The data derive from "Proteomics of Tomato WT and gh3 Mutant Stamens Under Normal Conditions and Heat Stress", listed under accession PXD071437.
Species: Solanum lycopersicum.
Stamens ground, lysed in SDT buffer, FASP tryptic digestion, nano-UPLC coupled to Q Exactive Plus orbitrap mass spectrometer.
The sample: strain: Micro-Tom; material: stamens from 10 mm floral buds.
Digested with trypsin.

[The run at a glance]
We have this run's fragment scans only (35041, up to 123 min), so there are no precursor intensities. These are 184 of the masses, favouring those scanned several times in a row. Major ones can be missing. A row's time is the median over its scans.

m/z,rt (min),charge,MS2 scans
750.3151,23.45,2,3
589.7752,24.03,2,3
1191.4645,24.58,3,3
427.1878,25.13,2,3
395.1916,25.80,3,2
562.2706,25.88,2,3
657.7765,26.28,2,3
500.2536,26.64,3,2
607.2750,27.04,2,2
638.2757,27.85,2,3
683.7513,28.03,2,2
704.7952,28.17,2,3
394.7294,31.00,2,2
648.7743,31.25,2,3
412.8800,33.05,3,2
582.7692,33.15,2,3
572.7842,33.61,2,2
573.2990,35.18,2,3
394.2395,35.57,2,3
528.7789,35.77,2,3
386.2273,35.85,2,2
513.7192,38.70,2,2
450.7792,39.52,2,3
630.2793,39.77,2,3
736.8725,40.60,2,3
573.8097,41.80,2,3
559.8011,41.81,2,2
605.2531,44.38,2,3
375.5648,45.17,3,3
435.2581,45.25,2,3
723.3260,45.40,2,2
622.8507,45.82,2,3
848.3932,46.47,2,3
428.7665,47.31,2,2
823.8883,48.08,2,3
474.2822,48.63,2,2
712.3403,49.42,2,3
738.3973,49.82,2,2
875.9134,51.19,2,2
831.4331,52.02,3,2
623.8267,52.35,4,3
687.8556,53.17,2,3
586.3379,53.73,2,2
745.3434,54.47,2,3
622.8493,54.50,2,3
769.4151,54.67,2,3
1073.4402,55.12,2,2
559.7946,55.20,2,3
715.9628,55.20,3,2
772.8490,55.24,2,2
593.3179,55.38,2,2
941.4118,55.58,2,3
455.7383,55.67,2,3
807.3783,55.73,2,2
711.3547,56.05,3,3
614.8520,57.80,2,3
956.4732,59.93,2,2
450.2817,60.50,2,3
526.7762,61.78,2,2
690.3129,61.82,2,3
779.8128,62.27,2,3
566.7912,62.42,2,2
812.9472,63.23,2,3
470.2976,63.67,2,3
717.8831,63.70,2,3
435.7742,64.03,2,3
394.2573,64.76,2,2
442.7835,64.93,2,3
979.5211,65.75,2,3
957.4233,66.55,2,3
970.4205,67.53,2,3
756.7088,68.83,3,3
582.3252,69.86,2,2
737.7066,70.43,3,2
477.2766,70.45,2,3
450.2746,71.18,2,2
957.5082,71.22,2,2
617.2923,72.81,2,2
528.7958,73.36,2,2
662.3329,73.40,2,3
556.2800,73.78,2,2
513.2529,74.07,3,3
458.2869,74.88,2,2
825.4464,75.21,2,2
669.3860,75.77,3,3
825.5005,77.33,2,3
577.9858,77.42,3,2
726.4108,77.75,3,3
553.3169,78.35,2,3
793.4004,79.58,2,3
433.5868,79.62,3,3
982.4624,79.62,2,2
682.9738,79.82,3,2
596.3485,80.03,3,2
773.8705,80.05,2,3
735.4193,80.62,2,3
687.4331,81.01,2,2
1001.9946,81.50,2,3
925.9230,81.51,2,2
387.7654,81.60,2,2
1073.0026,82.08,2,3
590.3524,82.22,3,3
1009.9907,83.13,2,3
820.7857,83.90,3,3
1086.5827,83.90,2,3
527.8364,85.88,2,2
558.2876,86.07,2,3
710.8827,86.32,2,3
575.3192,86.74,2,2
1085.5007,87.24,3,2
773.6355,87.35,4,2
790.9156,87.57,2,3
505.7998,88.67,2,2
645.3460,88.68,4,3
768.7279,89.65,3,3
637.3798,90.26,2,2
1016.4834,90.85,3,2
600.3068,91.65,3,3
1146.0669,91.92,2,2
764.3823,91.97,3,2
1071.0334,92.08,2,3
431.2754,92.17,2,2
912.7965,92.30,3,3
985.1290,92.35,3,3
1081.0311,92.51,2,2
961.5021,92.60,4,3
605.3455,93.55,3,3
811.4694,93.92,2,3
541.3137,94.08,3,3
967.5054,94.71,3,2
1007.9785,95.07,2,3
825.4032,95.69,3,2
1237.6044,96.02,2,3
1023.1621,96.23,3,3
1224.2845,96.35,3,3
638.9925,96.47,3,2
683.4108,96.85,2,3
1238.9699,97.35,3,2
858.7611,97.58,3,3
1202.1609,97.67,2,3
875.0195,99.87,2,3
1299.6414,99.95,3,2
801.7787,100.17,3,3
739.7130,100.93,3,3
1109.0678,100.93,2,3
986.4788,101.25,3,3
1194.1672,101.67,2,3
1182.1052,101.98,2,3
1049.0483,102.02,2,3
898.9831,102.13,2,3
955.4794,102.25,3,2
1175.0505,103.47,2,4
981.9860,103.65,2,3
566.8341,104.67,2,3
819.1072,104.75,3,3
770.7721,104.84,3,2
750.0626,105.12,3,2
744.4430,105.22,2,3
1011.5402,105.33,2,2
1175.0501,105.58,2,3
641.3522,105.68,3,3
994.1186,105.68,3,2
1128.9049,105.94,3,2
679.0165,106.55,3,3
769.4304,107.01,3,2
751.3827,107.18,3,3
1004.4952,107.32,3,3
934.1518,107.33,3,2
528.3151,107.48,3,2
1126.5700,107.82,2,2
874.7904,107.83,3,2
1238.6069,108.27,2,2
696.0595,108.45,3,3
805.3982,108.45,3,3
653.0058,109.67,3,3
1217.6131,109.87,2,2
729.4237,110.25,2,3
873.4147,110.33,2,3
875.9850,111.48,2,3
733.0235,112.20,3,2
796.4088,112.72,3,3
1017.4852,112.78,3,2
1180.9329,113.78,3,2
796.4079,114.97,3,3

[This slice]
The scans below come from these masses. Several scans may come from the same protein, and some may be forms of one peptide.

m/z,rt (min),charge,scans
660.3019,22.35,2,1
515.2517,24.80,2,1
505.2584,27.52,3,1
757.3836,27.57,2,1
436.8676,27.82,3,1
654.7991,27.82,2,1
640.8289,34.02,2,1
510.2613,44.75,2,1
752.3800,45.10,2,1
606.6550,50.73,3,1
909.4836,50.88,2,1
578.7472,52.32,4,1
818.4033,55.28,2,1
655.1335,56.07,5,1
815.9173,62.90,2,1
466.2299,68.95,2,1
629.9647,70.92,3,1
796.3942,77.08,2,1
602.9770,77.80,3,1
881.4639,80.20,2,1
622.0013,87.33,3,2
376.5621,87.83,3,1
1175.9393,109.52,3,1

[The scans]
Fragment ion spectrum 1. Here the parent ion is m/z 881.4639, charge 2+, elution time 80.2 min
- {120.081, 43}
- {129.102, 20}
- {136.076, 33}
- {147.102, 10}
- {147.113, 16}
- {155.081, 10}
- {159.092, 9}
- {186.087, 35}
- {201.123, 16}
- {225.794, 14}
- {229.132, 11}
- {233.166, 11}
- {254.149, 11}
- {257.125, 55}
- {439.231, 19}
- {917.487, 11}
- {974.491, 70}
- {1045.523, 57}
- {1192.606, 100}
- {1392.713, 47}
Proposed sequence: NAALSIFAGGEESIVQR
Match probability: 90%
Ion assignments: 1192.606 [y11]; 974.491 [y9]; 1045.523 [y10]; 257.125 [b3]; 1392.713 [y13]; 120.081 [imm F]; 186.087 [b2]; 439.231 [b5-H2O]; 201.123 [LS internal]; 229.132 [a3]

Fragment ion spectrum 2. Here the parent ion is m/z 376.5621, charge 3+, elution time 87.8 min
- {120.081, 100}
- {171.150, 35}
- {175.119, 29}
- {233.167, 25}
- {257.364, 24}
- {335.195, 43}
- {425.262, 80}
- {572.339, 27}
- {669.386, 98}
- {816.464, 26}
Proposed sequence: IKSNLFLHR
Match probability: 70%
Ion assignments: 120.081 [imm F]; 425.262 [y3]; 175.119 [y1]; 572.339 [y4]

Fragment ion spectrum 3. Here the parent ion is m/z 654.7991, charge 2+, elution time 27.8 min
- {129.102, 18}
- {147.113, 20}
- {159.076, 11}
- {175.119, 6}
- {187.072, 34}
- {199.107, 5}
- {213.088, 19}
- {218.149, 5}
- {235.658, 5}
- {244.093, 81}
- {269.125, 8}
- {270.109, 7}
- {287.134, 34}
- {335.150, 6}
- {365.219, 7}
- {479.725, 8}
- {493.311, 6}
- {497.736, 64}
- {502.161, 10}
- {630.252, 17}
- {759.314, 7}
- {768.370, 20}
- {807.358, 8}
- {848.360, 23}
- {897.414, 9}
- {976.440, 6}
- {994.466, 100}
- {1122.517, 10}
Proposed sequence: GEGAPEC(+57.02)DKFAK
Match probability: 99%
Ion assignments: 994.466 [y8]; 244.093 [b3]; 497.736 [y8 2+]; 187.072 [b2]; 768.370 [y6]; 147.113 [y1]; 129.102 [y1-H2O]; 630.252 [PEC(+57.02)DK internal]; 159.076 [a2]; 1122.517 [y10]; 502.161 [PEC(+57.02)D internal]; 897.414 [y7]; 365.219 [y3]; 493.311 [y4]; 218.149 [y2]

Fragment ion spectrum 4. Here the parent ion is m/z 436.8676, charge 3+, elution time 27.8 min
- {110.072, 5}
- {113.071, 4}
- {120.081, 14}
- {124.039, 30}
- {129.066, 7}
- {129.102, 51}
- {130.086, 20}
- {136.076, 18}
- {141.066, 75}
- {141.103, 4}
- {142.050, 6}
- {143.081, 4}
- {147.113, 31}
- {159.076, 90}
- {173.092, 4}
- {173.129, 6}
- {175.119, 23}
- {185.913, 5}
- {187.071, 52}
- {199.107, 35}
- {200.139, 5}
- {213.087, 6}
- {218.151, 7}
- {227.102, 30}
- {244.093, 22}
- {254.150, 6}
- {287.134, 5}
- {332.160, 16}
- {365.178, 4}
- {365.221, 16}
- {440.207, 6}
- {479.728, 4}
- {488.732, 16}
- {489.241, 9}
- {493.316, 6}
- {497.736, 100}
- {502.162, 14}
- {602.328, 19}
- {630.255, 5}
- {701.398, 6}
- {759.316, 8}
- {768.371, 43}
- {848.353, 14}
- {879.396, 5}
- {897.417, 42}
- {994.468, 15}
Same neutral mass as scan 3, in a different charge state and at about the same time. Recurring here: scan 3's y1, y2, y3, y4, y6, y7, y8 and y8 2+.
Proposed sequence: GEGAPEC(+57.02)DKFAK
Match probability: 99%
Ion assignments: 497.736 [y8 2+]; 159.076 [a2]; 187.071 [b2]; 129.102 [y1-H2O]; 768.371 [y6]; 897.417 [y7]; 199.107 [PE-CO internal]; 147.113 [y1]; 227.102 [PE internal]; 244.093 [b3]; 130.086 [y1-NH3]; 365.221 [y3]; 488.732 [y8-H2O 2+]; 994.468 [y8]; 502.162 [PEC(+57.02)D internal]; 120.081 [imm F]; 129.066 [GA internal]; 218.151 [y2]; 440.207 [y7-H2O 2+]; 493.316 [y4]; 200.139 [y2-H2O]; 879.396 [y7-H2O]; 630.255 [PEC(+57.02)DK internal]

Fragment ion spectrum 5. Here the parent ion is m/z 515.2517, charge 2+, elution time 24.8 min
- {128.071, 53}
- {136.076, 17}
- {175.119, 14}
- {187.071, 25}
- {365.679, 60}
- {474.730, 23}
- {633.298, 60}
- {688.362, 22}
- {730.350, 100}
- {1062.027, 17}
Proposed sequence: EGIPSDQQR
Match probability: 99%
Ion assignments: 730.350 [y6]; 633.298 [y5]; 365.679 [y6 2+]; 187.071 [b2]; 175.119 [y1]

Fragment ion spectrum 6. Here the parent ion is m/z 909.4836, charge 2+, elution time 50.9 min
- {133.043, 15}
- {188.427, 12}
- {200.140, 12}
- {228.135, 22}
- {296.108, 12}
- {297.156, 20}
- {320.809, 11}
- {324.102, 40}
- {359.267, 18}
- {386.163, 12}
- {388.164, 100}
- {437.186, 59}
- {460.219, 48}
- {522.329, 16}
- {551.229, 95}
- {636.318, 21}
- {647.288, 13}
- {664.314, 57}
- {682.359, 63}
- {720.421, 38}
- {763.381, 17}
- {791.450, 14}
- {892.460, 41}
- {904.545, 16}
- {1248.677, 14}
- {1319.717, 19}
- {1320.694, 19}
Proposed sequence: AAQDIANTELAPTHPIR
Match probability: 90%
Ion assignments: 720.421 [y6]; 1319.717 [y12]; 904.545 [y8]; 1248.677 [y11]; 791.450 [y7]; 386.163 [b4]

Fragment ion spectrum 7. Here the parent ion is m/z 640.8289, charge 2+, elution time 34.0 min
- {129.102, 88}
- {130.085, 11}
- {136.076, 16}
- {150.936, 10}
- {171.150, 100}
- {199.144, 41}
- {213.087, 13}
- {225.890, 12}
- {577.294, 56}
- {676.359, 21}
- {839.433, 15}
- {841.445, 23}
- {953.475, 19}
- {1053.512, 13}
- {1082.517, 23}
Proposed sequence: VVENYVSSNAAK
Match probability: 90%
Ion assignments: 171.150 [a2]; 129.102 [y1-H2O]; 577.294 [y6]; 199.144 [b2]; 1082.517 [y10]; 676.359 [y7]; 953.475 [y9]; 136.076 [imm Y]; 839.433 [y8]; 130.085 [y1-NH3]

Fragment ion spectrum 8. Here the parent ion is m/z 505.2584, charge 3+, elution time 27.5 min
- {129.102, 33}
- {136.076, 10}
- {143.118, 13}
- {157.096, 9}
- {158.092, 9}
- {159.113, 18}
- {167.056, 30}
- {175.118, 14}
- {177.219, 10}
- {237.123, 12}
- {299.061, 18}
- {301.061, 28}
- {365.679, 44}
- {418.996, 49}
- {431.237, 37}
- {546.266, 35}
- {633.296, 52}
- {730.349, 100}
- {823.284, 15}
Relative to scan 5, this peptide measures about 484.26 Da heavier. Shared peaks include that scan's y1, y5, y6 and y6 2+.
Proposed sequence: IQDKEGIPSDQQR
Match probability: 90%
Ion assignments: 730.349 [y6]; 633.296 [y5]; 365.679 [y6 2+]; 431.237 [y3]; 546.266 [y4]; 175.118 [y1]; 158.092 [y1-NH3]

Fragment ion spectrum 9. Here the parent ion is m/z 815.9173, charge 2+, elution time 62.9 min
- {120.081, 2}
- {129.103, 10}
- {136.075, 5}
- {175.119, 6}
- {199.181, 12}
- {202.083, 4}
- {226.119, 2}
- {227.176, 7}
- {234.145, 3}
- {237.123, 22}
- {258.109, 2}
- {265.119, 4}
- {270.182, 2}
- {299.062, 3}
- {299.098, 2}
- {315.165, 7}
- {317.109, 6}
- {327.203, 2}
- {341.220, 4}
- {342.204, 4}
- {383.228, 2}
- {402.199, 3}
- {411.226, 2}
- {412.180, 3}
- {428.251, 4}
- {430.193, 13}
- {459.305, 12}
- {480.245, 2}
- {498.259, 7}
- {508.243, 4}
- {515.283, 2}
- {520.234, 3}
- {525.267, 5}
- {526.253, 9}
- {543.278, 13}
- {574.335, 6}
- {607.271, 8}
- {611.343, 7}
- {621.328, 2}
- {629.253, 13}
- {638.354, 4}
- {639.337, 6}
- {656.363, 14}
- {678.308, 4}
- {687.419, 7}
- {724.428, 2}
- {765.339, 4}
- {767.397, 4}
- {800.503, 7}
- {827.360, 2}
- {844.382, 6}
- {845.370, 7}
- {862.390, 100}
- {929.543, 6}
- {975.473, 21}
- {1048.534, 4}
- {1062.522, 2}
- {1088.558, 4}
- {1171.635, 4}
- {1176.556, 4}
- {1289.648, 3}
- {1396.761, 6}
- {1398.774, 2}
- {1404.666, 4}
Proposed sequence: LLDSNLIPSASNGDSK
Match probability: 99%
Ion assignments: 862.390 [y9]; 975.473 [y10]; 656.363 [b6]; 543.278 [b5]; 430.193 [LDSN internal]; 199.181 [a2]; 129.103 [y1-H2O]; 526.253 [b5-NH3]; 607.271 [y6]; 227.176 [b2]; 315.165 [SNL internal]; 845.370 [y9-NH3]; 844.382 [y9-H2O]; 639.337 [b6-NH3]; 317.109 [DSN internal]; 525.267 [b5-H2O]; 638.354 [b6-H2O]; 1404.666 [y14]; 342.204 [b3]; 678.308 [y7]; 202.083 [SN internal]; 765.339 [y8]; 428.251 [SNLI internal]; 1088.558 [y11]; 341.220 [NLI internal]; 234.145 [y2]; 520.234 [y5]; 1289.648 [y13]; 411.226 [b4-H2O]; 515.283 [a5]; 299.098 [DSN-H2O internal]

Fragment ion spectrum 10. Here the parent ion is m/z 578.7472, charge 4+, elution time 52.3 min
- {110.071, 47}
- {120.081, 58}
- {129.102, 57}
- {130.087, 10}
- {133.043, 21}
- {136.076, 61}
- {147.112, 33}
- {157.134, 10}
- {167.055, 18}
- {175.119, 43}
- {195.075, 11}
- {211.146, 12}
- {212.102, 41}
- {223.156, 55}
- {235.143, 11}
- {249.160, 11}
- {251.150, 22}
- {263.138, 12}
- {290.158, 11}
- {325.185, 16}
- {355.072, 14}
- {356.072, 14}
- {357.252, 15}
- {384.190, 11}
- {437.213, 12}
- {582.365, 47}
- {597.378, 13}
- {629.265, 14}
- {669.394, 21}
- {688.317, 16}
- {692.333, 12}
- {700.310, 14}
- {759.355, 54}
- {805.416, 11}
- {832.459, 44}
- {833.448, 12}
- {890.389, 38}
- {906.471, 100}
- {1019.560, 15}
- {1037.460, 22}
Proposed sequence: KEC(+57.02)PNAEC(+57.02)GAGTFMANHFDR
Match probability: 90%
Ion assignments: 120.081 [imm F]; 759.355 [y6]; 110.071 [imm H]; 175.119 [y1]; 890.389 [y7]; 1037.460 [y8]; 133.043 [imm C(cam)]; 688.317 [y5]; 629.265 [b5]; 700.310 [b6]; 437.213 [y3]

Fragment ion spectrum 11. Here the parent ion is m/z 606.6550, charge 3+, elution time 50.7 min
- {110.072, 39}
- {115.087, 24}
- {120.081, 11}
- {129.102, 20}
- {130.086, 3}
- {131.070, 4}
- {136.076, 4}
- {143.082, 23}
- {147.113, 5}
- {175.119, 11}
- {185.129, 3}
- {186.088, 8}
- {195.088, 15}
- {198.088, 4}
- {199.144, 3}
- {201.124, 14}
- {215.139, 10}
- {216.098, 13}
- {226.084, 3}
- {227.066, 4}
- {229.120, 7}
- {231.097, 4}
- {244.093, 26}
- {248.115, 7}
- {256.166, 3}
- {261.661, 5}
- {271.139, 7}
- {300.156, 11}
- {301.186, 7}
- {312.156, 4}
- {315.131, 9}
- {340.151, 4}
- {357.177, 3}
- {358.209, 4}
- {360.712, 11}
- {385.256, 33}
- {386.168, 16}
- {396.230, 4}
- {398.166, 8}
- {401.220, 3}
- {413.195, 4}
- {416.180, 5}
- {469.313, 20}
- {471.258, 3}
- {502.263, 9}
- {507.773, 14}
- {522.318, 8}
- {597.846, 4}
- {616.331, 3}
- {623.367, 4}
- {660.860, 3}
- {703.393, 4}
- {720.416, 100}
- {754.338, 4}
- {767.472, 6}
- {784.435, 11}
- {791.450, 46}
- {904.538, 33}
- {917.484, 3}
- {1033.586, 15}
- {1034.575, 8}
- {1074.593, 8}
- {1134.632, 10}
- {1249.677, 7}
Same neutral mass as scan 6, at another charge and at about the same time. Shared peaks include that scan's b4, y6, y7 and y8.
Proposed sequence: AAQDIANTELAPTHPIR
Match probability: 99%
Ion assignments: 720.416 [y6]; 791.450 [y7]; 110.072 [imm H]; 385.256 [y3]; 904.538 [y8]; 244.093 [QD internal]; 115.087 [a2]; 143.082 [b2]; 386.168 [b4]; 1033.586 [y9]; 201.124 [DI-CO internal]; 216.098 [NT internal]; 360.712 [y6 2+]; 300.156 [DIA internal]; 175.119 [y1]; 1134.632 [y10]; 315.131 [AQD internal]; 522.318 [y4]; 186.088 [AN internal]; 229.120 [DI internal]; 271.139 [b3]; 261.661 [y4 2+]; 416.180 [ANTE internal]; 231.097 [TE internal]; 703.393 [y6-NH3]; 396.230 [y7 2+]; 623.367 [y5]; 198.088 [NT-H2O internal]; 185.129 [IA internal]; 616.331 [y11-NH3 2+]; 357.177 [QDI internal]
Likely interfering peptide: HGAFIALGSGPGK (2+), giving 147.113 [y1]; 195.088 [b2]; 301.186 [y3]; 358.209 [y4]; 413.195 [b4]; 502.263 [y6]; 1074.593 [y12]

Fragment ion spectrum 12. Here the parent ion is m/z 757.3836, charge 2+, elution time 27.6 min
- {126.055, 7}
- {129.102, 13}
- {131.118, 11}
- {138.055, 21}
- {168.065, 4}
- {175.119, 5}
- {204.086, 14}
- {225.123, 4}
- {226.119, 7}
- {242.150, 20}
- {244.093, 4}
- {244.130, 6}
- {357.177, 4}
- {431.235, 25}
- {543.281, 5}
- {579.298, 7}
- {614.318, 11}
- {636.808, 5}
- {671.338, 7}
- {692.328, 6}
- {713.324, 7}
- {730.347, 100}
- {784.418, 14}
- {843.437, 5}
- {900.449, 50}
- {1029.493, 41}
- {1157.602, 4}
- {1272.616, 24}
Same neutral mass as scan 8, in a different charge state and at about the same time. The peaks in common include scan 8's y1, y3 and y6.
Proposed sequence: IQDKEGIPSDQQR
Match probability: 99%
Ion assignments: 730.347 [y6]; 900.449 [y8]; 1029.493 [y9]; 431.235 [y3]; 1272.616 [y11]; 242.150 [b2]; 784.418 [b7]; 614.318 [b5]; 579.298 [y10 2+]; 671.338 [b6]; 713.324 [y6-NH3]; 692.328 [y12-NH3 2+]; 244.130 [DK internal]; 175.119 [y1]; 636.808 [y11 2+]; 843.437 [y7]; 357.177 [b3]; 1157.602 [y10]; 244.093 [QD internal]; 225.123 [b2-NH3]

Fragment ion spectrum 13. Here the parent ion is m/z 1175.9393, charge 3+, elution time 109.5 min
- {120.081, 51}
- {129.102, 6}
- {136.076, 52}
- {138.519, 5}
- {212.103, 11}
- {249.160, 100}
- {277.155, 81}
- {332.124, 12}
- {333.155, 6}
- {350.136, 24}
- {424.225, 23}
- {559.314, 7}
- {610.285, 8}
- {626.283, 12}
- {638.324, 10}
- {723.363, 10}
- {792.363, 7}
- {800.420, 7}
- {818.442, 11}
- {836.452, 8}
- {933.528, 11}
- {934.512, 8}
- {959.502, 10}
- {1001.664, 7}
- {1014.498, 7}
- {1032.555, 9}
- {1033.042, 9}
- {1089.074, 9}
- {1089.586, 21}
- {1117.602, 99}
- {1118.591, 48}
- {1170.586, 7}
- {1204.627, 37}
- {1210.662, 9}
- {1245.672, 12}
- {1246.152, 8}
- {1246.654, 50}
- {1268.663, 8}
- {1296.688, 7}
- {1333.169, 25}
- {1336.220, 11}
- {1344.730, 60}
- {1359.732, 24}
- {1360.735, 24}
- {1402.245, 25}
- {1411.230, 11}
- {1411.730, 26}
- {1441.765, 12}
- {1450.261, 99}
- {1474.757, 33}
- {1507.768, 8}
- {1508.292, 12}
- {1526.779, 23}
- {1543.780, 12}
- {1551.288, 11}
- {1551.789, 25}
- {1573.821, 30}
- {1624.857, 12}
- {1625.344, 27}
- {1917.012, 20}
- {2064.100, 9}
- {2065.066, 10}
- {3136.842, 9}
Proposed sequence: unidentified

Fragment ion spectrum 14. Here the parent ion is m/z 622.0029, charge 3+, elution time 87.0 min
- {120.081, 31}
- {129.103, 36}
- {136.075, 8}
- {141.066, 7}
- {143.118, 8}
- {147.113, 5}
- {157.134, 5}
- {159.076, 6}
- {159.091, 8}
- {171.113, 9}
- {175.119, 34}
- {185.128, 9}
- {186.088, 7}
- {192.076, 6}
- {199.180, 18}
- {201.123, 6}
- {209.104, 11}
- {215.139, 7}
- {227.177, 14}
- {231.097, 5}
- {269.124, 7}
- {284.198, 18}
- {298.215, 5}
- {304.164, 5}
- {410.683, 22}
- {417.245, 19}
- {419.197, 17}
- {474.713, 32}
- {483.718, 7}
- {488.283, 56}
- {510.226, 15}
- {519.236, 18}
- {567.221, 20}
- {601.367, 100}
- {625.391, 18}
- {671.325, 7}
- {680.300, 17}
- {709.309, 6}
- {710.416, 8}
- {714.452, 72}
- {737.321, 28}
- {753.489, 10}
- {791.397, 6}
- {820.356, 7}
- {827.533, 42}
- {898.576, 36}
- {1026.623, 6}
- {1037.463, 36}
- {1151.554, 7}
Proposed sequence: AHGEGDLGTQALILALER
Match probability: 99%
Ion assignments: 601.367 [y5]; 714.452 [y6]; 488.283 [y4]; 827.533 [y7]; 1037.463 [b11]; 898.576 [y8]; 175.119 [y1]; 474.713 [b10-H2O 2+]; 737.321 [b8]; 410.683 [b9-H2O 2+]; 567.221 [b6]; 417.245 [y3]; 199.180 [LI-CO internal]; 519.236 [b11 2+]; 680.300 [b7]; 510.226 [b11-H2O 2+]; 227.177 [LI internal]; 209.104 [b2]; 185.128 [AL internal]; 171.113 [LG internal]; 143.118 [LG-CO internal]; 483.718 [b10 2+]; 141.066 [GT-H2O internal]; 820.356 [b9-H2O]; 1026.623 [y9]; 159.076 [GT internal]; 298.215 [ALI internal]; 157.134 [AL-CO internal]; 304.164 [y2]

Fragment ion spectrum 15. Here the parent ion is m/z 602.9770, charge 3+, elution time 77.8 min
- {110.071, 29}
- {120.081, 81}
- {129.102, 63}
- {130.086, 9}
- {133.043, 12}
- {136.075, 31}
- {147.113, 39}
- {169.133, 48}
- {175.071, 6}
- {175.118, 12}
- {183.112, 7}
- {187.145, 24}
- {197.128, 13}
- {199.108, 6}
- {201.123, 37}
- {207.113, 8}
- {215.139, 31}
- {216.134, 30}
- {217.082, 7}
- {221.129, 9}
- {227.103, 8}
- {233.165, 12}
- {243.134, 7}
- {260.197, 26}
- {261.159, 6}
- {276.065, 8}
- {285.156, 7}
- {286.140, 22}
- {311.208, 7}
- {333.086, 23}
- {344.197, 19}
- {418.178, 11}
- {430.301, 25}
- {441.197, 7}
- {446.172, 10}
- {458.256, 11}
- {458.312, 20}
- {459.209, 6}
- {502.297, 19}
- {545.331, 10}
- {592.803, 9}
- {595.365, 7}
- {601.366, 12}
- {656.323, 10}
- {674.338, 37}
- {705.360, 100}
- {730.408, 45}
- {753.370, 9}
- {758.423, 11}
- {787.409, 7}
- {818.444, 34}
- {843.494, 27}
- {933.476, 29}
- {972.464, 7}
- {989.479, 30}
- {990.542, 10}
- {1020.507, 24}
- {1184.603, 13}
Proposed sequence: SKIESELSDIC(+57.02)DGILK
Match probability: 99%
Ion assignments: 705.360 [y6]; 129.102 [y1-H2O]; 147.113 [y1]; 674.338 [b6]; 818.444 [y7]; 216.134 [b2]; 989.479 [b9]; 933.476 [y8]; 260.197 [y2]; 430.301 [y4]; 1020.507 [y9]; 187.145 [y3 2+]; 333.086 [C(+57.02)DG internal]; 286.140 [DGI internal]; 133.043 [imm C(cam)]; 458.256 [b4]; 545.331 [y5]; 446.172 [IC(+57.02)DG internal]; 656.323 [b6-H2O]; 130.086 [y1-NH3]; 787.409 [b7]; 311.208 [b3-H2O]; 972.464 [b9-NH3]; 459.209 [IESE internal]; 199.108 [b2-NH3]

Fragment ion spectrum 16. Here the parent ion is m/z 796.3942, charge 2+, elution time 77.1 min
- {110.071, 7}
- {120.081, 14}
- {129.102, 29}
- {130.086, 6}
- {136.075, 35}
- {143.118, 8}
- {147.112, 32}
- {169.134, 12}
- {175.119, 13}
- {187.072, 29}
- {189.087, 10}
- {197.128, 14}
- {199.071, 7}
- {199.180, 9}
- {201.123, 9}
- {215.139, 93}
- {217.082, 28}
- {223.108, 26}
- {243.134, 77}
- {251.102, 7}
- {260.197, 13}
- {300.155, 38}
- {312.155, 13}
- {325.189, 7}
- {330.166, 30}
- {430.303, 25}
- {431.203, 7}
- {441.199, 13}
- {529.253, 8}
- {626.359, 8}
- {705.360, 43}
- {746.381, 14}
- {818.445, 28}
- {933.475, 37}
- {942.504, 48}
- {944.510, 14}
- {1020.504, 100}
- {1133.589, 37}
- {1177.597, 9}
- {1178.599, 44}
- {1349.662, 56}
Compared with scan 15, this peptide measures about 215.14 Da lighter. The peaks in common include scan 15's y1, y2, y4, y6, y7, y8 and y9.
Proposed sequence: IESELSDIC(+57.02)DGILK
Match probability: 99%
Ion assignments: 1020.504 [y9]; 215.139 [a2]; 243.134 [b2]; 1349.662 [y12]; 705.360 [y6]; 933.475 [y8]; 1133.589 [y10]; 147.112 [y1]; 330.166 [b3]; 129.102 [y1-H2O]; 217.082 [ES internal]; 818.445 [y7]; 430.303 [y4]; 312.155 [b3-H2O]; 441.199 [b4-H2O]; 260.197 [y2]; 189.087 [ES-CO internal]; 201.123 [LS internal]; 199.071 [ES-H2O internal]; 130.086 [y1-NH3]

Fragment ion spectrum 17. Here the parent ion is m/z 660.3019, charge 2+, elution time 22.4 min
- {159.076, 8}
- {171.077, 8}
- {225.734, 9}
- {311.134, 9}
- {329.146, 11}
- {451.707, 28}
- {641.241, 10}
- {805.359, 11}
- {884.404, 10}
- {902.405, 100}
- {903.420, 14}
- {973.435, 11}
Proposed sequence: ASSTAPSEEDTPK
Match probability: 90%
Ion assignments: 902.405 [y8]; 451.707 [y8 2+]; 973.435 [y9]; 329.146 [b4-H2O]; 805.359 [y7]; 884.404 [y8-H2O]; 159.076 [b2]

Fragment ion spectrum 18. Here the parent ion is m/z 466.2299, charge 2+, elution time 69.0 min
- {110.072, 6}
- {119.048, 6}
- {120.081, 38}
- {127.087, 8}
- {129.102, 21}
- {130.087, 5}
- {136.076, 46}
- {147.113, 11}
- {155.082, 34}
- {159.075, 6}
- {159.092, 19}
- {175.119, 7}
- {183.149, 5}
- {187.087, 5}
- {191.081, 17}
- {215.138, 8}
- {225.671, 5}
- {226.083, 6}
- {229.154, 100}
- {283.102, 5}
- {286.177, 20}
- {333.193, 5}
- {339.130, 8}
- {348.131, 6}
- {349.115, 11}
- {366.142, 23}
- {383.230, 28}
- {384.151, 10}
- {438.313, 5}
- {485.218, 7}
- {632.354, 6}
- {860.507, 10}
Proposed sequence: ENGTFPGPL
Match probability: 80%
Ion assignments: 229.154 [y2]; 120.081 [imm F]; 155.082 [PG internal]; 383.230 [y4]; 286.177 [y3]; 384.151 [b4-H2O]; 127.087 [PG-CO internal]; 226.083 [b2-H2O]; 159.075 [GT internal]; 283.102 [b3-H2O]

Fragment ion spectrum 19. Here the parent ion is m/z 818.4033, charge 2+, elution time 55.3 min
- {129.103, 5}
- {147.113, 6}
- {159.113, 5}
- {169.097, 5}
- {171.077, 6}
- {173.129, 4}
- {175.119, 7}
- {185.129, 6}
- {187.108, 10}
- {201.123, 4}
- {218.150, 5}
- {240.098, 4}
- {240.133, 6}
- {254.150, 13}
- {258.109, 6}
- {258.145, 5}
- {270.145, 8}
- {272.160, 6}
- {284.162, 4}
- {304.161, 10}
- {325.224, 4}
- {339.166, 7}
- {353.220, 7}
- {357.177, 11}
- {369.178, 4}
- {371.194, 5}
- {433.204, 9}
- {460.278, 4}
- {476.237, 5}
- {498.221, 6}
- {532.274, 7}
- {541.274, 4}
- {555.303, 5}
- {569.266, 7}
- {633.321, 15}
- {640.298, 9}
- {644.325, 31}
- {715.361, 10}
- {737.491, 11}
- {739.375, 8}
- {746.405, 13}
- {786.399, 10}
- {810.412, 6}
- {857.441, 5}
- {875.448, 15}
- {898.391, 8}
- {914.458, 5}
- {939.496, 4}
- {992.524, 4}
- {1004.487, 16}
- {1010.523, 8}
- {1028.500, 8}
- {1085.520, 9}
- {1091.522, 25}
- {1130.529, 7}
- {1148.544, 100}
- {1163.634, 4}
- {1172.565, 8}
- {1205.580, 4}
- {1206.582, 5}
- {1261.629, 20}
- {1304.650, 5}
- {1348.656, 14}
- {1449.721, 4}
Proposed sequence: VSTSLGSEELTVEER
Match probability: 99%
Ion assignments: 1148.544 [y10]; 1091.522 [y9]; 1261.629 [y11]; 1004.487 [y8]; 633.321 [y5]; 875.448 [y7]; 1348.656 [y12]; 746.405 [y6]; 357.177 [b4-H2O]; 304.161 [y2]; 187.108 [b2]; 433.204 [y3]; 270.145 [b3-H2O]; 532.274 [y4]; 175.119 [y1]; 1130.529 [y10-H2O]; 240.133 [SLG-H2O internal]; 169.097 [b2-H2O]; 258.145 [SLG internal]; 159.113 [a2]; 857.441 [y7-H2O]; 201.123 [SL internal]; 1449.721 [y13]; 173.129 [SL-CO internal]

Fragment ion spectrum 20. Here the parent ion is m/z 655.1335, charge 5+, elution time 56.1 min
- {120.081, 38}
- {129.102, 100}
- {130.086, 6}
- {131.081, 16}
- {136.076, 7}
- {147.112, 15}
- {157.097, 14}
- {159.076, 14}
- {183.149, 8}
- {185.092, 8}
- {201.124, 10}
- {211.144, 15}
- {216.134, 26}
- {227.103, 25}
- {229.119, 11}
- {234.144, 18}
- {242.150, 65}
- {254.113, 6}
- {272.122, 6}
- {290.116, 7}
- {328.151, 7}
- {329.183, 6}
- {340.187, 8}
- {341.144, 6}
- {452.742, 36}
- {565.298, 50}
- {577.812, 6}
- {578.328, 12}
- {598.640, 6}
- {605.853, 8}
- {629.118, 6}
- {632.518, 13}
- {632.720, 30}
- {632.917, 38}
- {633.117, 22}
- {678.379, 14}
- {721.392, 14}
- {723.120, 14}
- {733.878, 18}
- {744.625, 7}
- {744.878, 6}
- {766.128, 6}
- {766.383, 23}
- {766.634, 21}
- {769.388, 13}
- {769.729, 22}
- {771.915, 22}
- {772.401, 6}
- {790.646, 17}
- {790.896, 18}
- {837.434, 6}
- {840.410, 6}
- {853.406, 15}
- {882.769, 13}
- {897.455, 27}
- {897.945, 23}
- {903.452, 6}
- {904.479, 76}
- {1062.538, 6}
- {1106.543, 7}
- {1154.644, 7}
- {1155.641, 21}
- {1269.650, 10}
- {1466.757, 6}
Proposed sequence: unknown

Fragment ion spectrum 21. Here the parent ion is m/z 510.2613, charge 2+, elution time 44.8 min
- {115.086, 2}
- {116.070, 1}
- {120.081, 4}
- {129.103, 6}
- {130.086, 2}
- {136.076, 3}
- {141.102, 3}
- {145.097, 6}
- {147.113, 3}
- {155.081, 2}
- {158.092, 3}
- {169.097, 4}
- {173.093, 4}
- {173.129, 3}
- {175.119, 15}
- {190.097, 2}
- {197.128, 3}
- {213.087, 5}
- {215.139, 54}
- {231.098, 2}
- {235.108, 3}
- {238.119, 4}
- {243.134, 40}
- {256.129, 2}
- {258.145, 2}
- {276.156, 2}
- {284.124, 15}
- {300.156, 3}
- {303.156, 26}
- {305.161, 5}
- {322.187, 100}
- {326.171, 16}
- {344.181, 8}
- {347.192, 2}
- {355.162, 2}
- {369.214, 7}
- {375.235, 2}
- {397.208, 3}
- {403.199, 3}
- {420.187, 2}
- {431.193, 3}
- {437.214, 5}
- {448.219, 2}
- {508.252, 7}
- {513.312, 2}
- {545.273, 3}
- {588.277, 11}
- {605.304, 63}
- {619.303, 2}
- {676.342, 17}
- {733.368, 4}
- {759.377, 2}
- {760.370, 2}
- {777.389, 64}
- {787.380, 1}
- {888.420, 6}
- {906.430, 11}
Proposed sequence: LETAPADFR
Match probability: 99%
Ion assignments: 322.187 [y2]; 777.389 [y7]; 605.304 [y5]; 215.139 [a2]; 243.134 [b2]; 303.156 [y5 2+]; 676.342 [y6]; 326.171 [b3-H2O]; 175.119 [y1]; 284.124 [PAD internal]; 906.430 [y8]; 588.277 [y5-NH3]; 344.181 [b3]; 508.252 [y4]; 145.097 [TA-CO internal]; 888.420 [y8-H2O]; 437.214 [y3]; 213.087 [ET-H2O internal]; 305.161 [y2-NH3]; 120.081 [imm F]; 173.093 [TA internal]; 169.097 [AP internal]; 431.193 [PADF internal]; 158.092 [y1-NH3]; 141.102 [AP-CO internal]; 397.208 [b4-H2O]; 155.081 [TA-H2O internal]; 355.162 [APAD internal]; 759.377 [y7-H2O]; 231.098 [ET internal]; 420.187 [y3-NH3]; 760.370 [y7-NH3]

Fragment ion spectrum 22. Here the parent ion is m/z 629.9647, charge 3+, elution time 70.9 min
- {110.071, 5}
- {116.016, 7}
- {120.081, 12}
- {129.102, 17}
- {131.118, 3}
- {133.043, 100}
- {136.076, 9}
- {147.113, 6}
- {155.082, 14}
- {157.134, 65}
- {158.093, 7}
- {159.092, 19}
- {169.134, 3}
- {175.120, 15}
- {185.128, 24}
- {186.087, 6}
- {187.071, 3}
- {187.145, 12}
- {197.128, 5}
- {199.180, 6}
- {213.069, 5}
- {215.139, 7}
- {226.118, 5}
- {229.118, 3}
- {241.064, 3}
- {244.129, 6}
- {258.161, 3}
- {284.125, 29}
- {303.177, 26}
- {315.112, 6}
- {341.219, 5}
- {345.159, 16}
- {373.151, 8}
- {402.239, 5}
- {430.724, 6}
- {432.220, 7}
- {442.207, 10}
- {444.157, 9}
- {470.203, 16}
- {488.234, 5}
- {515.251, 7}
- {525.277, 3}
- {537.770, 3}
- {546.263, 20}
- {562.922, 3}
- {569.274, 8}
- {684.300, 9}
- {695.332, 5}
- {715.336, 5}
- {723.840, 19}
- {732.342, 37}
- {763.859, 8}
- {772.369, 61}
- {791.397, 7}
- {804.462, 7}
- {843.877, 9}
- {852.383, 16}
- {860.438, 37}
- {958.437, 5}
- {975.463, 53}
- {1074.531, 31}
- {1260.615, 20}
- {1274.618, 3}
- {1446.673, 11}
Proposed sequence: ALC(+57.02)PGEWVDKWNEQR
Match probability: 99%
Ion assignments: 133.043 [imm C(cam)]; 157.134 [a2]; 772.369 [y12 2+]; 975.463 [y7]; 860.438 [y6]; 732.342 [y5]; 1074.531 [y8]; 284.125 [PGE internal]; 303.177 [y2]; 185.128 [b2]; 1260.615 [y9]; 546.263 [y4]; 723.840 [y11 2+]; 159.092 [imm W]; 852.383 [y13 2+]; 470.203 [PGEW internal]; 345.159 [b3]; 175.120 [y1]; 155.082 [PG internal]; 1446.673 [y11]; 442.207 [b4]; 444.157 [C(+57.02)PGE internal]; 843.877 [y13-NH3 2+]; 684.300 [PGEWVD internal]; 569.274 [PGEWV internal]; 763.859 [y12-NH3 2+]; 373.151 [GEW internal]; 515.251 [y12 3+]; 432.220 [y3]; 158.093 [y1-NH3]; 315.112 [C(+57.02)PG internal]; 430.724 [y6 2+]; 244.129 [DK internal]; 958.437 [y7-NH3]; 695.332 [y10 2+]; 488.234 [y7 2+]; 537.770 [y8 2+]; 187.071 [GE internal]

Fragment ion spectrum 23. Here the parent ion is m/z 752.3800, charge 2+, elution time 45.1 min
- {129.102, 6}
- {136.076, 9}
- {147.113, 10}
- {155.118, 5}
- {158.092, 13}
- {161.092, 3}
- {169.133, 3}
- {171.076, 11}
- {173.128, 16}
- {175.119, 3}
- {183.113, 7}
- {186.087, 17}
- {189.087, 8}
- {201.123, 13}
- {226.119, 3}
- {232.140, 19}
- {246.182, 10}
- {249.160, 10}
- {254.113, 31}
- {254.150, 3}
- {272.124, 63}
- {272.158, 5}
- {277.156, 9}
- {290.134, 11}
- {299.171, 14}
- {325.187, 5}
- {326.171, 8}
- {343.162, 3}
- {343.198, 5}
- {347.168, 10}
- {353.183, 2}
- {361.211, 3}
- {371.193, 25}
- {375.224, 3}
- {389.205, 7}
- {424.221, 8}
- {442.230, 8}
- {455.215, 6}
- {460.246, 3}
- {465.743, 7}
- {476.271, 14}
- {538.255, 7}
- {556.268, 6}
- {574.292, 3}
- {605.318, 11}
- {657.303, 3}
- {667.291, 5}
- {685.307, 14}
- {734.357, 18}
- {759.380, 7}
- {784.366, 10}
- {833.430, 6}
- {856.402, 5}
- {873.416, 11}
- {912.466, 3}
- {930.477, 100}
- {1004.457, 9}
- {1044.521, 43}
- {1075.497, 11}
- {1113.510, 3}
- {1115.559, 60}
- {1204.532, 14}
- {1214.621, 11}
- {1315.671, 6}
Proposed sequence: STTVANPVEETEVK
Match probability: 99%
Ion assignments: 930.477 [y8]; 272.124 [b3-H2O]; 1115.559 [y10]; 1044.521 [y9]; 371.193 [b4-H2O]; 734.357 [y6]; 186.087 [AN internal]; 173.128 [TV-CO internal]; 685.307 [PVEETE internal]; 476.271 [y4]; 201.123 [TV internal]; 158.092 [AN-CO internal]; 605.318 [y5]; 1214.621 [y11]; 290.134 [b3]; 171.076 [b2-H2O]; 246.182 [y2]; 147.113 [y1]; 442.230 [b5-H2O]; 189.087 [b2]; 326.171 [PVE internal]; 389.205 [b4]; 465.743 [y8 2+]; 183.113 [TV-H2O internal]; 556.268 [b6-H2O]; 1315.671 [y12]; 455.215 [PVEE internal]; 833.430 [y7]; 129.102 [y1-H2O]; 272.158 [TVA internal]; 912.466 [y8-H2O]; 161.092 [a2]; 460.246 [b5]; 254.150 [TVA-H2O internal]; 361.211 [a4]; 375.224 [y3]

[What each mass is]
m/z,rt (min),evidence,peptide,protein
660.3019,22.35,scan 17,ASSTAPSEEDTPK,14-3-3 domain-containing protein (A0A3Q7JBH3)
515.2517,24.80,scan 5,EGIPSDQQR,a variant or close relative of UBI3
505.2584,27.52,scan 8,IQDKEGIPSDQQR,a variant or close relative of UBI3
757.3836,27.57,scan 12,IQDKEGIPSDQQR,a variant or close relative of UBI3
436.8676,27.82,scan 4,GEGAPEC(+57.02)DKFAK,14-3-3 domain-containing protein (A0A3Q7JBH3)
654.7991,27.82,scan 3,GEGAPEC(+57.02)DKFAK,14-3-3 domain-containing protein (A0A3Q7JBH3)
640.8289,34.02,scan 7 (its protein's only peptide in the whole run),VVENYVSSNAAK,Glutathione hydrolase (A0A3Q7J311) (rests on one peptide)
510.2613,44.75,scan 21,LETAPADFR,14-3-3 domain-containing protein (A0A3Q7JBH3)
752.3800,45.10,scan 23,STTVANPVEETEVK,14-3-3 domain-containing protein (A0A3Q7JBH3)
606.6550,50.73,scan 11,AAQDIANTELAPTHPIR,14-3-3 domain-containing protein (A0A3Q7JBH3)
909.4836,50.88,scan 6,AAQDIANTELAPTHPIR,14-3-3 domain-containing protein (A0A3Q7JBH3)
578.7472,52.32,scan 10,KEC(+57.02)PNAEC(+57.02)GAGTFMANHFDR,UBI3
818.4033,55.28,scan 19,VSTSLGSEELTVEER,14-3-3 domain-containing protein (A0A3Q7JBH3)
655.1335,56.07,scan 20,unassigned,-
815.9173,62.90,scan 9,LLDSNLIPSASNGDSK,14-3-3 domain-containing protein (A0A3Q7JBH3)
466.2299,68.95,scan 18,ENGTFPGPL (uncertain),"14-3-3 domain-containing protein (A0A3Q7JBH3), if the peptide is right"
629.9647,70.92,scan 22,ALC(+57.02)PGEWVDKWNEQR,a variant or close relative of 14-3-3 domain-containing protein (A0A3Q7JBH3)
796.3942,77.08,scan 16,IESELSDIC(+57.02)DGILK,14-3-3 domain-containing protein (A0A3Q7JBH3)
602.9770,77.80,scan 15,SKIESELSDIC(+57.02)DGILK,14-3-3 domain-containing protein (A0A3Q7JBH3)
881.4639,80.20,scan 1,NAALSIFAGGEESIVQR,"3-hydroxyisobutyrate dehydrogenase-like 1, mitochondrial (A0A3Q7ENB7)"
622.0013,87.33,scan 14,AHGEGDLGTQALILALER,"3-hydroxyisobutyrate dehydrogenase-like 1, mitochondrial (A0A3Q7ENB7)"
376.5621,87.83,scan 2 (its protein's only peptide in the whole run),IKSNLFLHR (uncertain),"Histone-lysine N-methyltransferase (A0A3Q7GX24), if the peptide is right (rests on one peptide)"
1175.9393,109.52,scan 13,unassigned,-

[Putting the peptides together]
- Scans 1 and 14: 2 peptides of 3-hydroxyisobutyrate dehydrogenase-like 1, mitochondrial (A0A3Q7ENB7). These scans cover residues 139-155 and 278-295 of its 311 residues.
- Scans 3, 4, 6, 9, 11, 15, 16, 17, 19, 21, 22 and 23: 10 peptides of 14-3-3 domain-containing protein (A0A3Q7JBH3) or of its close relatives. Scan 18 may belong here too.
- Scans 5, 8, 10 and 12: 3 peptides of Ubiquitin-ribosomal protein eS31 fusion protein (UBI3, P62980) or of its close relatives.